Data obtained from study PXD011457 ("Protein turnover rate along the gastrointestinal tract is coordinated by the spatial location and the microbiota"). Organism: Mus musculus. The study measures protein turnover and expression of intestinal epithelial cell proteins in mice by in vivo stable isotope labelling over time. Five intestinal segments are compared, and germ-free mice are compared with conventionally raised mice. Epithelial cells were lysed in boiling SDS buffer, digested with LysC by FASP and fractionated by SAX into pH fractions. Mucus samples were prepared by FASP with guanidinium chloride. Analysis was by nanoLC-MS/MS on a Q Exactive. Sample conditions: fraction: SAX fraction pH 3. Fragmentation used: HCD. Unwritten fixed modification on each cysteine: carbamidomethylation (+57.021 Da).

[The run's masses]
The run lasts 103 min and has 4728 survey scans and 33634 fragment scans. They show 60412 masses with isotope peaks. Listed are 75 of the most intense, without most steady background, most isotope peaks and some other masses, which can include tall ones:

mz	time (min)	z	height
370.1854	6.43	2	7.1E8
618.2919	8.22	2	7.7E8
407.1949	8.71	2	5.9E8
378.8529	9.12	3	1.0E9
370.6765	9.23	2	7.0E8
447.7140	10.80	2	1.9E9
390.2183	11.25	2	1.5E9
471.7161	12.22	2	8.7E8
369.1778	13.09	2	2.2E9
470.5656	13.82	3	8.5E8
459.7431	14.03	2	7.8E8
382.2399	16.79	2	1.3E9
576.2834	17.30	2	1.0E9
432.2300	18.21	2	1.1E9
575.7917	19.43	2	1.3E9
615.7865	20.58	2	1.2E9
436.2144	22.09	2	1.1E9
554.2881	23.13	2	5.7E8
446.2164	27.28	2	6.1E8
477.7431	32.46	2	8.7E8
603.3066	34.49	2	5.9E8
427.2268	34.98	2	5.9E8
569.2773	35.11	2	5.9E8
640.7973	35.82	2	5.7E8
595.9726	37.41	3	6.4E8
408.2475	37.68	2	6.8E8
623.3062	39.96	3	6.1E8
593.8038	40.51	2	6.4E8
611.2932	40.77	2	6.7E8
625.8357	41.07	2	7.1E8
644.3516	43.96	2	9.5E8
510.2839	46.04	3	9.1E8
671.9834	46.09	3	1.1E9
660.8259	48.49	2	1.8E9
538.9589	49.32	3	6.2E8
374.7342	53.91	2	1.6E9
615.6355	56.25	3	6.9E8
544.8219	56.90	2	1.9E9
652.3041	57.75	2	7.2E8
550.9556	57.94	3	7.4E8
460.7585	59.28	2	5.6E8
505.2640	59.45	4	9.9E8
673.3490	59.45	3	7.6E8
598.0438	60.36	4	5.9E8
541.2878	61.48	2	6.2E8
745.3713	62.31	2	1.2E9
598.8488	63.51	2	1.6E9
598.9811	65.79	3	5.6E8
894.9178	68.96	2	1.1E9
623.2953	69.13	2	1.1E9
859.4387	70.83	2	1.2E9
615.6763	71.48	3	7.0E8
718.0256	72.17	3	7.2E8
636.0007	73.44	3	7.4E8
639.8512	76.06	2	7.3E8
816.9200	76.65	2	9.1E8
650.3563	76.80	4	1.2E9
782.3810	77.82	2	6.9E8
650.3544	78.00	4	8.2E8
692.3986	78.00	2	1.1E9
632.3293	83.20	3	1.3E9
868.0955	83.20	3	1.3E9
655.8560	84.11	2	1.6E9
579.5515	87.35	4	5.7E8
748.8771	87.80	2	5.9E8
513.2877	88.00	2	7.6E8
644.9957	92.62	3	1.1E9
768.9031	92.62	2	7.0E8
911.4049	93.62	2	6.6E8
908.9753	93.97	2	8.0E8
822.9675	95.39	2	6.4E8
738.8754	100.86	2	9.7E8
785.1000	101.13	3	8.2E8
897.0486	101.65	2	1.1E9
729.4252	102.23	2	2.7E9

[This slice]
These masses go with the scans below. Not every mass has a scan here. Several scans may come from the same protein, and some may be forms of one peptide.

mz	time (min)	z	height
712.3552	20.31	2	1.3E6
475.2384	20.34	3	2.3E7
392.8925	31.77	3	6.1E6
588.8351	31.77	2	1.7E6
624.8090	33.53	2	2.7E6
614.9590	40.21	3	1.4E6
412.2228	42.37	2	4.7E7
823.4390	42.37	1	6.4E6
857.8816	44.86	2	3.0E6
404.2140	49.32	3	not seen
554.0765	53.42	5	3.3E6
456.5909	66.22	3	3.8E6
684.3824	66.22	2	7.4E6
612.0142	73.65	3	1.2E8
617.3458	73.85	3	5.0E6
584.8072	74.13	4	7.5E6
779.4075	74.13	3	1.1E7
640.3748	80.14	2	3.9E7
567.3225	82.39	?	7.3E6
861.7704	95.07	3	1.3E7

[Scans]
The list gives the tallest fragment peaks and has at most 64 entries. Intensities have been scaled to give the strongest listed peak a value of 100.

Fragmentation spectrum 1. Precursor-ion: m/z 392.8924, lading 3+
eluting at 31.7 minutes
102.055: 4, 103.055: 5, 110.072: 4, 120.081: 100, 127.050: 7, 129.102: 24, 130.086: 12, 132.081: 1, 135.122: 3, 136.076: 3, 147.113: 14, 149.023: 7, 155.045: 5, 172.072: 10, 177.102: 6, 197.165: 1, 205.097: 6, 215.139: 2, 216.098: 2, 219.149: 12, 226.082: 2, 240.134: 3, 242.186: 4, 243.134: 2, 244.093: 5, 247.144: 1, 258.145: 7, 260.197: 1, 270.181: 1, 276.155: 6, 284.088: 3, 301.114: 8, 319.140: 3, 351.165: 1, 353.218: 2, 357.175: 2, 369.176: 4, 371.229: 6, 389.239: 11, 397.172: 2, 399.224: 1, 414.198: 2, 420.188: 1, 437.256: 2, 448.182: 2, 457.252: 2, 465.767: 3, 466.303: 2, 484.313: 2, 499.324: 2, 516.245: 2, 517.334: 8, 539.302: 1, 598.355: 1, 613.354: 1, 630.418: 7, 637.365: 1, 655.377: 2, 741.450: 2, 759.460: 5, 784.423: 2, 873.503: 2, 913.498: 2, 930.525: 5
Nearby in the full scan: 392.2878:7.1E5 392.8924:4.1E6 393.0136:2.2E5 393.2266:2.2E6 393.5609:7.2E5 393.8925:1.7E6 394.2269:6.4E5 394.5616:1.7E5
Peak annotations:
y(1) +K: 147.113
y(2) +E: 276.155
y(3) +L: 389.239
y(4) +K: 517.334
y(5) +I: 630.418
y(6) +E: 759.460
y(7) +N: 873.503
y(7)^2: 437.256
y(8) +G: 930.525
y(8)^2: 465.767
y(9)^2 +F: 539.302
b(2) +VF: 247.144
y(1)-H2O: 129.102
y(1)-NH3: 130.086
y(2)-H2O: 258.145
y(3)-H2O: 371.229
y(4)-H2O: 499.324
y(6)-H2O: 741.450
y(8)-NH3: 913.498
y(8)-NH3^2: 457.252
a(2): 219.149
int. GN: 172.072
int. FG-CO: 177.102
int. FG: 205.097
int. EI-CO: 215.139
int. NE-CO: 216.098
int. NE-H2O: 226.082
int. IK: 242.186
int. EI: 243.134
int. NE: 244.093
int. GNE: 301.114
int. FGN: 319.140
int. NEI: 357.175
int. GNEI: 414.198
int. FGNE: 448.182
int. EIKL: 484.313
immonium E: 102.055
immonium F: 120.081
Putative peptide: VFGNEIKLEK (near certain)
Protein: Nucleolin (Ncl, P09405)

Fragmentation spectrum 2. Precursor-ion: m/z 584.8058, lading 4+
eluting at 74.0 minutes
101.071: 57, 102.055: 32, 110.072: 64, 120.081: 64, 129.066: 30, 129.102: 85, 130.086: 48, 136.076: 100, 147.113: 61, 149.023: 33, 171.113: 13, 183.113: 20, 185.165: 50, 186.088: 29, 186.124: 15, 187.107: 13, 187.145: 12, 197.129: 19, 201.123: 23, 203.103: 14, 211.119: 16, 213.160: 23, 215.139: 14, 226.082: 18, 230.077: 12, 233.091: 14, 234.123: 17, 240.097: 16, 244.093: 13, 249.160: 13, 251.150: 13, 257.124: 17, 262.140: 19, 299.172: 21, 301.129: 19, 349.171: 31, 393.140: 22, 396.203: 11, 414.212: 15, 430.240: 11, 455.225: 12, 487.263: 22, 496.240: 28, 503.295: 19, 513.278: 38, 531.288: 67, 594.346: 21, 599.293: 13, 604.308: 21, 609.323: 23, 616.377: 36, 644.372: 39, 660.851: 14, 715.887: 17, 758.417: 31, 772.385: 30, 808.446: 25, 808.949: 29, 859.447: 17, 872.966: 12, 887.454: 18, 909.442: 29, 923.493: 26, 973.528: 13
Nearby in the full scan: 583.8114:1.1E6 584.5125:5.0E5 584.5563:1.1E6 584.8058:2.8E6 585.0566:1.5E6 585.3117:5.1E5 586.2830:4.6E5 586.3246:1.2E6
Peak annotations:
y(1) +K: 147.113
y(2) +D: 262.140
y(3) +S: 349.171
y(4) +F: 496.240
y(5) +I: 609.323
y(6) +Y: 772.385
y(7) +H: 909.442
y(7)^2: 455.225
y(10)^2 +GQI: 604.308
y(11)^2 +L: 660.851
b(4): 430.240
b(5) +T: 531.288
b(6) +L: 644.372
b(7) +N: 758.417
b(8) +E: 887.454
y(1)-H2O: 129.102
y(1)-NH3: 130.086
b(2)-NH3: 211.119
b(5)-H2O: 513.278
a(5): 503.295
a(6): 616.377
int. LG: 171.113
int. GQ: 186.088
int. TL-CO: 187.145
int. TL-H2O: 197.129
int. TT: 203.103
int. TL: 215.139
int. NE-H2O: 226.082
int. NE: 244.093
int. IH: 251.150
int. QLG: 299.172
int. HY: 301.129
int. IHY: 414.212
immonium Q: 101.071
immonium E: 102.055
immonium H: 110.072
immonium F: 120.081
immonium Y: 136.076
Putative peptide: ARTTTLNEQLGQIHYIFSDK as its M+1 isotope (near certain)
Protein: Phospholipid-transporting ATPase IC (Atp8b1, Q148W0)

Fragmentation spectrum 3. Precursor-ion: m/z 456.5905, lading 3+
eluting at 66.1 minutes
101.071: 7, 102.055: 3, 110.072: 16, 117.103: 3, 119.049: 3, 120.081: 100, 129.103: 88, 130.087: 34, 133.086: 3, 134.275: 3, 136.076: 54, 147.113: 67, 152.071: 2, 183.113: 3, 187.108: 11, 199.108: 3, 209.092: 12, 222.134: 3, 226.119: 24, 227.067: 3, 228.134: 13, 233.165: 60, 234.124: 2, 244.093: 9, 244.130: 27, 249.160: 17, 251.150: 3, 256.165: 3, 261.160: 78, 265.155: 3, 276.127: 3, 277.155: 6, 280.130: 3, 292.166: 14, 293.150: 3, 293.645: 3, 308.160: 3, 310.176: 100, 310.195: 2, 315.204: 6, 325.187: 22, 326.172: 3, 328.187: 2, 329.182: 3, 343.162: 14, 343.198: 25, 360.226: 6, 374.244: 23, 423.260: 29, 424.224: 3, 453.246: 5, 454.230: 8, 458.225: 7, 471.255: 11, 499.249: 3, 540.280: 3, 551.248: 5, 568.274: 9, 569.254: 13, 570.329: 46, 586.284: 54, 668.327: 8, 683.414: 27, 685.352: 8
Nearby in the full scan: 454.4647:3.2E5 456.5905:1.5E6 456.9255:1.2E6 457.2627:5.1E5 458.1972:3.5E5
Peak annotations:
y(1) +K: 147.113
y(2) +Y: 310.176
y(3) +L: 423.260
y(4) +F: 570.329
y(5) +L: 683.414
b(2) +DK: 244.130
b(3) +V: 343.198
b(4) +Q: 471.255
b(5) +D: 586.284
b(5)^2: 293.645
b(6) +V: 685.352
y(1)-H2O: 129.103
y(1)-NH3: 130.087
y(2)-H2O: 292.166
y(2)-NH3: 293.150
y(4)-NH3^2: 277.155
b(2)-H2O: 226.119
b(3)-H2O: 325.187
b(3)-NH3: 326.172
b(4)-H2O: 453.246
b(4)-NH3: 454.230
b(5)-H2O: 568.274
b(5)-NH3: 569.254
b(6)-NH3: 668.327
a(3): 315.204
int. VQ: 228.134
int. LF-CO: 233.165
int. QD: 244.093
int. LF: 261.160
int. DVL: 328.187
int. VQD: 343.162
int. VLF: 360.226
int. LFL: 374.244
int. FLY: 424.224
immonium Q: 101.071
immonium F: 120.081
immonium Y: 136.076
Putative peptide: DKVQDVLFLYK (near certain)
Protein: Protein FAM234A (Fam234a, Q8C0Z1)

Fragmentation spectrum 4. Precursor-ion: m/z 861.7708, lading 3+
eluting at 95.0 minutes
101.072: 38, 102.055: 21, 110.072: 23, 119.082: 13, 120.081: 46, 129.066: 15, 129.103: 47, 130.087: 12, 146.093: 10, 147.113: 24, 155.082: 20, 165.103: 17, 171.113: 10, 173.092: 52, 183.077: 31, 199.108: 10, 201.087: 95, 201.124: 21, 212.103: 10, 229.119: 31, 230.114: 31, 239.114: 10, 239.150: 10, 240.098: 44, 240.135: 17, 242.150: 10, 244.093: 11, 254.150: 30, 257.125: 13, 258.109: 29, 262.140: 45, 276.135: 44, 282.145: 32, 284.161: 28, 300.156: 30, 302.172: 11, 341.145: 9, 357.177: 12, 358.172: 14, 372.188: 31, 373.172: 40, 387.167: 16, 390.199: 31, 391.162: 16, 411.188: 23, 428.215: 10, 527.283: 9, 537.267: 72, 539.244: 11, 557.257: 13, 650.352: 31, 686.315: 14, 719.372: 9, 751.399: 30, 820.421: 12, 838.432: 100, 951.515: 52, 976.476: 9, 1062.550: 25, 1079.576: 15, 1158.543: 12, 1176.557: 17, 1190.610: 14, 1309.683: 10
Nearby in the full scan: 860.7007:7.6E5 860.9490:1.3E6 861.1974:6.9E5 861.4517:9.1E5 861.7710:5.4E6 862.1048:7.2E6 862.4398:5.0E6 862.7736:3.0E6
Peak annotations:
y(1) +K: 147.113
y(2) +D: 262.140
y(3) +Q: 390.199
y(4) +F: 537.267
y(5) +L: 650.352
y(6) +T: 751.399
y(7) +S: 838.432
y(8) +L: 951.515
y(9) +Q: 1079.576
b(2) +EA: 201.087
b(3) +V: 300.156
b(5) +EQ: 557.257
b(10): 1176.557
y(1)-H2O: 129.103
y(1)-NH3: 130.087
y(3)-H2O: 372.188
y(3)-NH3: 373.172
y(7)-H2O: 820.421
y(9)-NH3: 1062.550
y(10)-NH3: 1190.610
b(2)-H2O: 183.077
b(3)-H2O: 282.145
b(4)-H2O: 411.188
b(5)-H2O: 539.244
b(6)-H2O: 686.315
b(10)-H2O: 1158.543
a(1): 102.055
a(2): 173.092
int. AV: 171.113
int. VT: 201.124
int. TQ-H2O: 212.103
int. VE: 229.119
int. TQ: 230.114
int. EQ-H2O: 240.098
int. QL: 242.150
int. QD: 244.093
int. QQ: 257.125
int. EQ: 258.109
int. QF: 276.135
int. LST-H2O: 284.161
int. LST: 302.172
int. VEQ: 357.177
int. TQQ: 358.172
int. FQD: 391.162
int. AVEQ: 428.215
immonium Q: 101.072
immonium F: 120.081
Putative peptide: EAVEQFQKTDVTQQLSTLFQDK (near certain)
Protein: Apolipoprotein A-IV (Apoa4, P06728)

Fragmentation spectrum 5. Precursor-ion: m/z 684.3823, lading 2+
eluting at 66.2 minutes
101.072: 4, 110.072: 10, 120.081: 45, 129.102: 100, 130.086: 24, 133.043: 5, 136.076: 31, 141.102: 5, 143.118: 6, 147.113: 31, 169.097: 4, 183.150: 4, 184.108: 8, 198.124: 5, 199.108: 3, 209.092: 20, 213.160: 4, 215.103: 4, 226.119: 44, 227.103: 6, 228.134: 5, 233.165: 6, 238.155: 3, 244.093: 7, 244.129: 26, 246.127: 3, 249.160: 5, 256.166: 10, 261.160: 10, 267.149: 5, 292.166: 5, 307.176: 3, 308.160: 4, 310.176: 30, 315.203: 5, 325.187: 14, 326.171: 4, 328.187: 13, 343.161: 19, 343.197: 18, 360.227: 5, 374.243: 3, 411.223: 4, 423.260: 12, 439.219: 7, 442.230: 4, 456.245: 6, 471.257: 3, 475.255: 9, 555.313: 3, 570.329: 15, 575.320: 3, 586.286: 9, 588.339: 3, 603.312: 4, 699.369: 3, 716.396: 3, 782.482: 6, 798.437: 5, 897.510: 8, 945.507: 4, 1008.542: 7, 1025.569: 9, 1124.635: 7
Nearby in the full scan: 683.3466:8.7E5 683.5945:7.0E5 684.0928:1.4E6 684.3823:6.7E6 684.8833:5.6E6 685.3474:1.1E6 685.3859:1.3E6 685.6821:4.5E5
Same neutral mass as scan 3, at another charge and at about the same time. Recurring here: scan 3's b(2), b(3), b(4), b(5), y(1), y(2), y(3) and y(4).
Peak annotations:
y(1) +K: 147.113
y(2) +Y: 310.176
y(3) +L: 423.260
y(4) +F: 570.329
y(6) +VL: 782.482
y(7) +D: 897.510
y(8) +Q: 1025.569
y(9) +V: 1124.635
b(2) +DK: 244.129
b(3) +V: 343.197
b(4) +Q: 471.257
b(5) +D: 586.286
b(7) +VL: 798.437
b(8) +F: 945.507
y(1)-H2O: 129.102
y(1)-NH3: 130.086
y(2)-H2O: 292.166
y(8)-NH3: 1008.542
b(2)-H2O: 226.119
b(2)-NH3: 227.103
b(3)-H2O: 325.187
b(3)-NH3: 326.171
a(3): 315.203
int. VL: 213.160
int. DV: 215.103
int. VQ: 228.134
int. LF-CO: 233.165
int. QD: 244.093
int. LF: 261.160
int. DVL: 328.187
int. VQD: 343.161
int. VLF: 360.227
int. LFL: 374.243
int. VQDV: 442.230
int. QDVL: 456.245
int. DVLF: 475.255
immonium Q: 101.072
immonium F: 120.081
immonium Y: 136.076
Putative peptide: DKVQDVLFLYK (near certain)
Protein: Protein FAM234A (Fam234a, Q8C0Z1)

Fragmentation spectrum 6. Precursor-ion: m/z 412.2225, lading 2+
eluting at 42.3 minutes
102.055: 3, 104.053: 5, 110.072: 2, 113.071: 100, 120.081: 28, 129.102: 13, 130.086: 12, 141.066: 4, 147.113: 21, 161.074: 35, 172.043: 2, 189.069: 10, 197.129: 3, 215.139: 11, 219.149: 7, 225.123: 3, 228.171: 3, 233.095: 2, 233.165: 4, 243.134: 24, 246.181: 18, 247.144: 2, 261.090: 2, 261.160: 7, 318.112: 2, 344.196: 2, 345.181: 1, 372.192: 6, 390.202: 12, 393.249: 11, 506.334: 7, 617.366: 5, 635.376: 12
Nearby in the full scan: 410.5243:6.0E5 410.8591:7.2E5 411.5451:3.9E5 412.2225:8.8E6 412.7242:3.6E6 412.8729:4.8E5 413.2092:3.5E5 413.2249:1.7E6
Peak annotations:
y(1) +K: 147.113
y(2) +V: 246.181
y(3) +F: 393.249
y(4) +L: 506.334
y(5) +E: 635.376
b(2) +GM: 189.069
b(3) +E: 318.112
y(1)-H2O: 129.102
y(1)-NH3: 130.086
y(2)-H2O: 228.171
y(5)-H2O: 617.366
a(2): 161.074
int. EL-CO: 215.139
int. FV-CO: 219.149
int. EL-H2O: 225.123
int. ME-CO: 233.095
int. LF-CO: 233.165
int. EL: 243.134
int. FV: 247.144
int. ME: 261.090
int. LF: 261.160
int. ELF-H2O: 372.192
int. ELF: 390.202
immonium E: 102.055
immonium M: 104.053
immonium F: 120.081
Putative peptide: GMELFVK (near certain)
Protein: Aminoacylase-1 (Acy1, Q99JW2)

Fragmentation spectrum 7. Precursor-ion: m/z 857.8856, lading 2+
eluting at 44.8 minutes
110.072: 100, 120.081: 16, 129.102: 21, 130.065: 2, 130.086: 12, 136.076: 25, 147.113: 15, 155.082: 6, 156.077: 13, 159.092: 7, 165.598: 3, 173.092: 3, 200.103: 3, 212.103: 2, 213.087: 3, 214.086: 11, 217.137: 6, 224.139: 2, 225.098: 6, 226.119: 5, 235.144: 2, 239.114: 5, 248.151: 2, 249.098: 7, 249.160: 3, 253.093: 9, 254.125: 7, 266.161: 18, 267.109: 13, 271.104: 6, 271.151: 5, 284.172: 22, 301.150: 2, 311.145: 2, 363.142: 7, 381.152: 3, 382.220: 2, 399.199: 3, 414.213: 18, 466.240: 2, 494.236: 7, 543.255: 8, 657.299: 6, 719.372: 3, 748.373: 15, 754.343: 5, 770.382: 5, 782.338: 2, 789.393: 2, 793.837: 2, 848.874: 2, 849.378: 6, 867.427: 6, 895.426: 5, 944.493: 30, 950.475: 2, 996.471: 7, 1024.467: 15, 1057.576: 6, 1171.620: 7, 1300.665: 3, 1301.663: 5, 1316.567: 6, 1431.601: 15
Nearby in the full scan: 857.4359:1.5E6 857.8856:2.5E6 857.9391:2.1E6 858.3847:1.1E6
Peak annotations:
y(1) +K: 147.113
y(2) +H: 284.172
y(3) +D: 399.199
b(2) +NR: 271.151
b(6): 782.338
b(7) +L: 895.426
b(8) +E: 1024.467
b(10) +YE: 1316.567
b(11) +D: 1431.601
y(1)-H2O: 129.102
y(1)-NH3: 130.086
y(2)-H2O: 266.161
b(2)-NH3: 254.125
b(3)-NH3: 311.145
a(6): 754.343
a(7): 867.427
a(8): 996.471
prec-H2O^2: 848.874
prec-NH3^2: 849.378
int. DH-CO: 225.098
int. DH: 253.093
immonium H: 110.072
immonium F: 120.081
immonium Y: 136.076
Putative peptide: NRGFCFLEYEDHK (near certain)
Protein: Heterogeneous nuclear ribonucleoprotein Q (Syncrip, Q7TMK9)

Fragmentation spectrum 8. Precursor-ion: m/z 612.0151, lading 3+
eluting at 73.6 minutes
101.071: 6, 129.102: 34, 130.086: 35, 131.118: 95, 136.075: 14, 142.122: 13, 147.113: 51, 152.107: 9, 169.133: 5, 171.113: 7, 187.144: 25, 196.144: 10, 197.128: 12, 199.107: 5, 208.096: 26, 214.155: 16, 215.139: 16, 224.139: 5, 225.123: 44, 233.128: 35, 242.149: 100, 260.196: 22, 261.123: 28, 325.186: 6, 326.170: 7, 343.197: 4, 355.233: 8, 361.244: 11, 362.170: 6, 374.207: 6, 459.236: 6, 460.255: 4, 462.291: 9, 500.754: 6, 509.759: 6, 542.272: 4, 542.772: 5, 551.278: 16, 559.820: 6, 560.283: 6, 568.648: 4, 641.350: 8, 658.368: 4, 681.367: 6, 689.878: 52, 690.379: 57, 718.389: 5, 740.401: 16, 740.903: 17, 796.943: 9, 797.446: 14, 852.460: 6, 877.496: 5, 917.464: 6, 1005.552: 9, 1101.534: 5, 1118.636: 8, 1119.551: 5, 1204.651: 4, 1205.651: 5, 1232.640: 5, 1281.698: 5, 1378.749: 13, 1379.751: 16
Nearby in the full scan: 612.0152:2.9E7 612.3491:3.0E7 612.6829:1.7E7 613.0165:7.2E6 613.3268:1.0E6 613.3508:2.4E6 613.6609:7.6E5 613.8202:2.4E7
Peak annotations:
y(1) +K: 147.113
y(2) +I: 260.196
y(3) +T: 361.244
y(4) +T: 462.291
y(7) +RMQ: 877.496
y(8) +Q: 1005.552
y(9) +I: 1118.636
y(9)^2: 559.820
y(10) +Y: 1281.698
y(10)^2: 641.350
y(11) +P: 1378.749
y(11)^2: 689.878
y(12)^2 +T: 740.401
y(13)^2 +L: 796.943
b(2) +LQ: 242.149
b(3) +L: 355.233
y(1)-H2O: 129.102
y(1)-NH3: 130.086
y(11)-NH3^2: 681.367
y(14)-NH3^2: 852.460
b(2)-H2O: 224.139
b(2)-NH3: 225.123
a(2): 214.155
int. TP-CO: 171.113
int. LT-CO: 187.144
int. LT-H2O: 197.128
int. TP: 199.107
int. LT: 215.139
int. PY-CO: 233.128
int. PY: 261.123
int. QLT-H2O: 325.186
int. QLT: 343.197
int. TPY: 362.170
int. PYI: 374.207
int. PYIQR: 658.368
immonium Q: 101.071
immonium Y: 136.075
y(11)^2 isotope: 690.379
y(12)^2 isotope: 740.903
y(13)^2 isotope: 797.446
y(11) isotope: 1379.751
Putative peptide: LQLTPYIQRMQTTIK (near certain)
Protein: Apolipoprotein A-IV (Apoa4, P06728)

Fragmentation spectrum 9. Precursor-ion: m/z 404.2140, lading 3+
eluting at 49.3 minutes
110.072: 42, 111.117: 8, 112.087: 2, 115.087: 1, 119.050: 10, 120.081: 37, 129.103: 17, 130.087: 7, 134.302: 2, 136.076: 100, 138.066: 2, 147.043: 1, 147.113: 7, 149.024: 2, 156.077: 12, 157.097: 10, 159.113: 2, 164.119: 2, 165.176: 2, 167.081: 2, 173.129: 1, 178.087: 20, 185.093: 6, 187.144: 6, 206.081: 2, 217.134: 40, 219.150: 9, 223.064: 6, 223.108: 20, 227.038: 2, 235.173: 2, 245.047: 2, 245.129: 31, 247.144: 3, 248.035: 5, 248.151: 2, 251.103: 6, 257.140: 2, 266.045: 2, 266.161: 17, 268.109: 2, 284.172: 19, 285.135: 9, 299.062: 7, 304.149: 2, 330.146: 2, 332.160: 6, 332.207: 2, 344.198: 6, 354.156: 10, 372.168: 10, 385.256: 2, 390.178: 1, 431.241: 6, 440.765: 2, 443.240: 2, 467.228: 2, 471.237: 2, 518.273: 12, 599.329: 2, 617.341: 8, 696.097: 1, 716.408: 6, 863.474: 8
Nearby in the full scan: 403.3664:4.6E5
Peak annotations:
y(1) +K: 147.113
y(2) +H: 284.172
y(3) +F: 431.241
y(4) +S: 518.273
y(5) +V: 617.341
y(6) +V: 716.408
y(7) +F: 863.474
b(2) +YS: 251.103
y(1)-H2O: 129.103
y(1)-NH3: 130.087
y(2)-H2O: 266.161
y(5)-H2O: 599.329
b(3)-H2O: 330.146
a(2): 223.108
int. SP-CO: 157.097
int. SP-H2O: 167.081
int. SP: 185.093
int. PF-CO: 217.134
int. FV-CO: 219.150
int. PF: 245.129
int. FV: 247.144
int. FH-CO: 257.140
int. FH: 285.135
int. SPF: 332.160
int. PFV: 344.198
int. SFH-H2O: 354.156
int. SFH: 372.168
int. VSFH: 471.237
immonium H: 110.072
immonium F: 120.081
immonium Y: 136.076
Putative peptide: YSPFVVSFHK (near certain)
Protein: Inositol-trisphosphate 3-kinase C (Itpkc, Q7TS72)

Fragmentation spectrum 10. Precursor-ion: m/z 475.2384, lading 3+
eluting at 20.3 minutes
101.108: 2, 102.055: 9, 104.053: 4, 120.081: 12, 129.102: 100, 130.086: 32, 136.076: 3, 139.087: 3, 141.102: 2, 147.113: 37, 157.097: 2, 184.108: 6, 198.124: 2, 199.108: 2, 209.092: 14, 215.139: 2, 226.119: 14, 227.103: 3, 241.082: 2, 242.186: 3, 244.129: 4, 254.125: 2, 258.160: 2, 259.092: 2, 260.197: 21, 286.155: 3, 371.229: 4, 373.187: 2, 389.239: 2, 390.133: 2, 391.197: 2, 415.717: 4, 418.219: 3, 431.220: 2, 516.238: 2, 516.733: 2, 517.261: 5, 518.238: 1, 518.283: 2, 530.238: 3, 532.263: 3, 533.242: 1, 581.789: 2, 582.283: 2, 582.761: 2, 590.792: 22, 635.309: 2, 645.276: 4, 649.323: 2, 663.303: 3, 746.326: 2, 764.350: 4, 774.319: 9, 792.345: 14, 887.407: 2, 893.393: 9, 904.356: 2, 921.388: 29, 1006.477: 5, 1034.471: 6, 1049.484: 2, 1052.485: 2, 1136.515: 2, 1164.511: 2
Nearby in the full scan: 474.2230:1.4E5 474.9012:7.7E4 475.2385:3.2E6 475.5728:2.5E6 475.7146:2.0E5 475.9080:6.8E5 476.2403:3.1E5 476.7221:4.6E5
Peak annotations:
y(1) +K: 147.113
y(2) +L: 260.197
y(3) +E: 389.239
y(4) +E: 518.283
y(5) +M: 649.323
y(8)^2 +NRN: 517.261
y(9)^2 +F: 590.792
b(2) +DK: 244.129
b(3) +F: 391.197
b(8)^2: 518.238
b(9) +E: 1164.511
b(9)^2: 582.761
y(1)-H2O: 129.102
y(1)-NH3: 130.086
y(2)-H2O: 242.186
y(3)-H2O: 371.229
y(9)-H2O^2: 581.789
y(9)-NH3^2: 582.283
b(2)-H2O: 226.119
b(2)-NH3: 227.103
b(3)-H2O: 373.187
a(9): 1136.515
int. MEE: 390.133
int. FNR: 418.219
int. NRNM: 516.238
int. FNRN: 532.263
immonium K: 101.108
immonium E: 102.055
immonium M: 104.053
immonium F: 120.081
Putative peptide: DKFNRNMEELK (near certain)
Protein: Apolipoprotein A-IV (Apoa4, P06728)

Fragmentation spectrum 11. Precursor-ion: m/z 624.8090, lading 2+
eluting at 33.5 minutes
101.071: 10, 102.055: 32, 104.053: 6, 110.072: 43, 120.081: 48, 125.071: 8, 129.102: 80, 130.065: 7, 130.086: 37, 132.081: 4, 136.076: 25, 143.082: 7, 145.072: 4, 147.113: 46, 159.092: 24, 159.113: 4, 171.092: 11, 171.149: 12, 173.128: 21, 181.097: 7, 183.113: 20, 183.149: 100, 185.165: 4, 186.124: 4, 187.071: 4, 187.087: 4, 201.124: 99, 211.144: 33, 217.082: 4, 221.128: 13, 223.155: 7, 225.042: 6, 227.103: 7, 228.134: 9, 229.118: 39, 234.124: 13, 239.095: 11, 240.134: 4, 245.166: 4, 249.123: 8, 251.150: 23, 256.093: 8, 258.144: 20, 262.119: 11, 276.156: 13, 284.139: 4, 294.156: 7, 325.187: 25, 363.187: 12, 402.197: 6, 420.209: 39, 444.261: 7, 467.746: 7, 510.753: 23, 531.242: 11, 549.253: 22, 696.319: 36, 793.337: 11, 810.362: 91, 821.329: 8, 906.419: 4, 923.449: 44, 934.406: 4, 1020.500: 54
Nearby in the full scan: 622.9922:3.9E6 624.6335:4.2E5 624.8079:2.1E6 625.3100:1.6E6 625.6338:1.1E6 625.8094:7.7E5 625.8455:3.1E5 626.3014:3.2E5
Peak annotations:
y(1) +K: 147.113
y(2) +E: 276.156
y(3) +S: 363.187
y(4) +G: 420.209
y(5) +E: 549.253
y(6) +F: 696.319
y(7) +N: 810.362
y(8) +L: 923.449
y(9) +P: 1020.500
y(9)^2: 510.753
b(2) +VE: 229.118
y(1)-H2O: 129.102
y(1)-NH3: 130.086
y(2)-H2O: 258.144
y(4)-H2O: 402.197
y(5)-H2O: 531.242
y(7)-NH3: 793.337
y(8)-NH3: 906.419
a(2): 201.124
int. PL-CO: 183.149
int. EG: 187.071
int. PL: 211.144
int. SE: 217.082
int. EP: 227.103
int. LN: 228.134
int. NF-CO: 234.124
int. NF: 262.119
int. PLN: 325.187
immonium E: 102.055
immonium F: 120.081
Putative peptide: VEPLNFEGSEK (near certain)
Protein: Beta-hexosaminidase subunit beta (Hexb, P20060)

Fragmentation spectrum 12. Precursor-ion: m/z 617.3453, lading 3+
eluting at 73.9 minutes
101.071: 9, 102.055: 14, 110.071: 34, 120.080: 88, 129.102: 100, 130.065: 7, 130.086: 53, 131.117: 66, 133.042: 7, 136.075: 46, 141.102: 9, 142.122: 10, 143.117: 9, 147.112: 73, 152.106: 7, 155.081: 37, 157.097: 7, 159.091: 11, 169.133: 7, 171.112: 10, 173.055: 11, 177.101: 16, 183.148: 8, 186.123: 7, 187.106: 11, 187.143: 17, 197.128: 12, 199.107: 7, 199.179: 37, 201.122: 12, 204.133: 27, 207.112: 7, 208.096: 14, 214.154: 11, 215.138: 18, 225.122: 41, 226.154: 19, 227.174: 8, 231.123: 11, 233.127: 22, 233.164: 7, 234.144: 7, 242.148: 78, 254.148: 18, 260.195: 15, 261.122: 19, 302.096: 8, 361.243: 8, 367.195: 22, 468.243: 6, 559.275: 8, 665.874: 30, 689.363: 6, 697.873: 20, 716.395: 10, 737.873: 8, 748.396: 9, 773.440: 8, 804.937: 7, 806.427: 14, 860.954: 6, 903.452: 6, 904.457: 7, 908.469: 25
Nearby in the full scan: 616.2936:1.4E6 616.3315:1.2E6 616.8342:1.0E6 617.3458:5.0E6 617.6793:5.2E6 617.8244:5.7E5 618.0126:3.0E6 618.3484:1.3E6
Compared with scan 8, the neutral mass is about 15.99 Da heavier. Recurring here: that scan's b(2), y(1), y(2) and y(3). Moved by the same mass, divided by the ion's charge: scan 8's y(11)^2 to 697.873, y(12)^2 to 748.396, y(13)^2 to 804.937.
Peak annotations:
y(1) +K: 147.112
y(2) +I: 260.195
y(3) +T: 361.243
y(11)^2: 697.873
y(12)^2 +T: 748.396
y(13)^2 +L: 804.937
b(2) +LQ: 242.148
b(6): 716.395
y(1)-H2O: 129.102
y(1)-NH3: 130.086
y(11)-CH4SO^2: 665.874
y(11)-NH3^2: 689.363
b(2)-NH3: 225.122
a(2): 214.154
immonium Q: 101.071
immonium Y: 136.075
Putative peptide: LQLTPYIQRM(+15.99)QTTIK (near certain)
Protein: Apolipoprotein A-IV (Apoa4, P06728)

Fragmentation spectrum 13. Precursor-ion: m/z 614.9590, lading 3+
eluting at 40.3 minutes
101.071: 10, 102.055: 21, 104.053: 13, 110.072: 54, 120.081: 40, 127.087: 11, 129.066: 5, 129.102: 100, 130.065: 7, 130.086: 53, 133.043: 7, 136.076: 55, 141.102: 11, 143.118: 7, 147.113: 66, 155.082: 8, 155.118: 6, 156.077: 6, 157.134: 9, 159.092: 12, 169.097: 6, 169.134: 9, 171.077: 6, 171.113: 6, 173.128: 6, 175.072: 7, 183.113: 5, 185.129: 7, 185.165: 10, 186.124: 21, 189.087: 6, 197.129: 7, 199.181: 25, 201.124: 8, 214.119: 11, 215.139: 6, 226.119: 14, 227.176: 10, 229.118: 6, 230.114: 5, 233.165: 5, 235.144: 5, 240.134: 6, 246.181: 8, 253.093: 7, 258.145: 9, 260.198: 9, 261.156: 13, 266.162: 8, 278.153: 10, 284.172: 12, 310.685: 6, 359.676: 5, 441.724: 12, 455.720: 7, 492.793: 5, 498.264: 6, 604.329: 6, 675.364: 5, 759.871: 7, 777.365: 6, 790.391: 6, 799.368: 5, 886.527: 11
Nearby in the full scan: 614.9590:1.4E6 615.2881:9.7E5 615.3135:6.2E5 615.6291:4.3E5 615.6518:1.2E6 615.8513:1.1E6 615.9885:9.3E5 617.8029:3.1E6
Peak annotations:
y(1) +K: 147.113
y(2) +H: 284.172
b(7)^2: 455.720
y(1)-H2O: 129.102
y(1)-NH3: 130.086
y(2)-H2O: 266.162
b(2)-NH3: 226.119
immonium E: 102.055
immonium H: 110.072
immonium F: 120.081
immonium C(cam): 133.043
immonium Y: 136.076
Putative peptide: KNRGFCFLEYEDHK (toss-up)
Protein: Heterogeneous nuclear ribonucleoprotein Q (Syncrip, Q7TMK9), if the peptide is right

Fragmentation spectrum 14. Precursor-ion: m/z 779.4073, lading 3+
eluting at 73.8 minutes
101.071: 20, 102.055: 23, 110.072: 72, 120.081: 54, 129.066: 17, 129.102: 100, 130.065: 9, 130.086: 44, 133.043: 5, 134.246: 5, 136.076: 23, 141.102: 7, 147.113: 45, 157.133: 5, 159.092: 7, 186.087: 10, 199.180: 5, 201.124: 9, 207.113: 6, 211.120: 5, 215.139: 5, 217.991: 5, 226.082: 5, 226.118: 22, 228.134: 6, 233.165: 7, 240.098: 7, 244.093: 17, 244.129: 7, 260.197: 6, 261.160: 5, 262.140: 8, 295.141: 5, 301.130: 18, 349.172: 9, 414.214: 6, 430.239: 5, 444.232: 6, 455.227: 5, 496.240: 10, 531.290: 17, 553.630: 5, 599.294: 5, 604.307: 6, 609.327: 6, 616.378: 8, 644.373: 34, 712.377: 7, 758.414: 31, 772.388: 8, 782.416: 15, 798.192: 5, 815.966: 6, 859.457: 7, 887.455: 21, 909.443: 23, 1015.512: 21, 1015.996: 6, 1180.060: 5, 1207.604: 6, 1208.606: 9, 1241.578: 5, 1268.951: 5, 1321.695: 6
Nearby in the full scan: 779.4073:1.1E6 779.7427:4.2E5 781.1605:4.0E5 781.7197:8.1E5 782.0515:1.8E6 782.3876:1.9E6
Peak annotations:
y(1) +K: 147.113
y(2) +D: 262.140
y(3) +S: 349.172
y(4) +F: 496.240
y(5) +I: 609.327
y(6) +Y: 772.388
y(7) +H: 909.443
y(7)^2: 455.227
y(10) +GQI: 1207.604
y(10)^2: 604.307
b(4): 430.239
b(5) +T: 531.290
b(6) +L: 644.373
b(7) +N: 758.414
b(8) +E: 887.455
b(8)^2: 444.232
b(9) +Q: 1015.512
b(14)^2: 782.416
y(1)-H2O: 129.102
y(1)-NH3: 130.086
y(2)-H2O: 244.129
b(2)-NH3: 211.120
b(4)-NH3^2: 207.113
a(6): 616.378
a(8): 859.457
int. GQ: 186.087
int. TL: 215.139
int. NE-H2O: 226.082
int. LN: 228.134
int. IF-CO: 233.165
int. NE: 244.093
int. IF: 261.160
int. HY: 301.130
int. IHY: 414.214
immonium Q: 101.071
immonium E: 102.055
immonium H: 110.072
immonium F: 120.081
immonium Y: 136.076
y(10) isotope: 1208.606
Putative peptide: ARTTTLNEQLGQIHYIFSDK as its M+1 isotope (near certain)
Protein: Phospholipid-transporting ATPase IC (Atp8b1, Q148W0)

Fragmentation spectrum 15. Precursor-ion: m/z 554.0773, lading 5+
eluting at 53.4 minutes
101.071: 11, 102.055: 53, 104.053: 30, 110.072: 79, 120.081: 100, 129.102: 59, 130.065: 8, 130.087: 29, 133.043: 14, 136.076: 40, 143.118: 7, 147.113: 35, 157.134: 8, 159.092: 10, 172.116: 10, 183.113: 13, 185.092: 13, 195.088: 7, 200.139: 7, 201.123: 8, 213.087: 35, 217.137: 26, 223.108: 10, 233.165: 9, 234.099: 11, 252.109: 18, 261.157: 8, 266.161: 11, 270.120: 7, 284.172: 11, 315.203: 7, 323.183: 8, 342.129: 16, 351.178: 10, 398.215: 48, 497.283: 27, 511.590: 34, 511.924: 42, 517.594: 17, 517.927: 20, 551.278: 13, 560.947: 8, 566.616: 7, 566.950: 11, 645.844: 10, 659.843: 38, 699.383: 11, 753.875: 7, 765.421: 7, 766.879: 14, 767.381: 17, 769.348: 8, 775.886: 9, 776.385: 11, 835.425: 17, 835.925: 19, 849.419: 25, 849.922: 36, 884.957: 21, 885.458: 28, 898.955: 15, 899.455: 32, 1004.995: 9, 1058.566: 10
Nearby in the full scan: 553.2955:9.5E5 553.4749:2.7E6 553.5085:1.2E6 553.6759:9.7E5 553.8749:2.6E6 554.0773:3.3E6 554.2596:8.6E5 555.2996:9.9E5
Peak annotations:
y(1) +K: 147.113
y(2) +H: 284.172
y(4) +GG: 398.215
y(5) +V: 497.283
b(11)^2: 659.843
b(13)^2 +MT: 775.886
b(13)^3: 517.594
b(14)^2 +F: 849.419
b(14)^3: 566.616
b(15)^2 +V: 898.955
b(17)^2 +PD: 1004.995
y(1)-H2O: 129.102
y(1)-NH3: 130.087
y(2)-H2O: 266.161
y(3)-H2O: 323.183
b(13)-H2O^2: 766.879
int. GGH: 252.109
int. PDE: 342.129
int. VGGH: 351.178
immonium E: 102.055
immonium M: 104.053
immonium H: 110.072
immonium F: 120.081
b(13)^3 isotope: 517.927
b(14)^3 isotope: 566.950
b(13)-H2O^2 isotope: 767.381
b(13)^2 isotope: 776.385
b(14)^2 isotope: 849.922
b(15)^2 isotope: 899.455
Putative peptide: SEGHRFPRTIHMTFVPDEEVGGHK as its M+3 isotope (very likely)
Protein: Aminoacylase-1 (Acy1, Q99JW2)

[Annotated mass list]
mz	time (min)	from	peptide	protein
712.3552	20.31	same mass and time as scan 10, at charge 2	DKFNRNMEELK	Apoa4
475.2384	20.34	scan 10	DKFNRNMEELK	Apoa4
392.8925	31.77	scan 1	VFGNEIKLEK	Ncl
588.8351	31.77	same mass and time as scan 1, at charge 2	VFGNEIKLEK	Ncl
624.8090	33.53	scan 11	VEPLNFEGSEK	Hexb
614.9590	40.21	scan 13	KNRGFCFLEYEDHK (uncertain)	Syncrip, if the peptide is right
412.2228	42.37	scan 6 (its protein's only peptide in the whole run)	GMELFVK	Acy1 (rests on one peptide)
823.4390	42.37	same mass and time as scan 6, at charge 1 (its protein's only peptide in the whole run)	GMELFVK	Acy1 (rests on one peptide)
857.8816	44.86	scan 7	NRGFCFLEYEDHK	Syncrip
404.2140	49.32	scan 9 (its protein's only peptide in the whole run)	YSPFVVSFHK	Itpkc (rests on one peptide)
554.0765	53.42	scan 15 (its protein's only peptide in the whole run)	SEGHRFPRTIHMTFVPDEEVGGHK as its M+3 isotope	Acy1 (rests on one peptide)
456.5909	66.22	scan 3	DKVQDVLFLYK	Fam234a
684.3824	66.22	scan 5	DKVQDVLFLYK	Fam234a
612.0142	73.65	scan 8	LQLTPYIQRMQTTIK	Apoa4
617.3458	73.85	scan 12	LQLTPYIQRM(+15.99)QTTIK	Apoa4
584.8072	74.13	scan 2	ARTTTLNEQLGQIHYIFSDK as its M+1 isotope	Atp8b1
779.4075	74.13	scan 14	ARTTTLNEQLGQIHYIFSDK as its M+1 isotope	Atp8b1
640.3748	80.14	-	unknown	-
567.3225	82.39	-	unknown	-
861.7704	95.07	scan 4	EAVEQFQKTDVTQQLSTLFQDK	Apoa4

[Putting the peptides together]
- Scans 4, 8, 10 and 12: 3 peptides of Apolipoprotein A-IV (Apoa4, P06728). These scans cover residues 44-65, 155-169 and 188-198 of its 395 residues.
- Scans 6 and 15: 2 peptides of Aminoacylase-1 (Acy1, Q99JW2). These scans cover residues 130-160 of its 408 residues.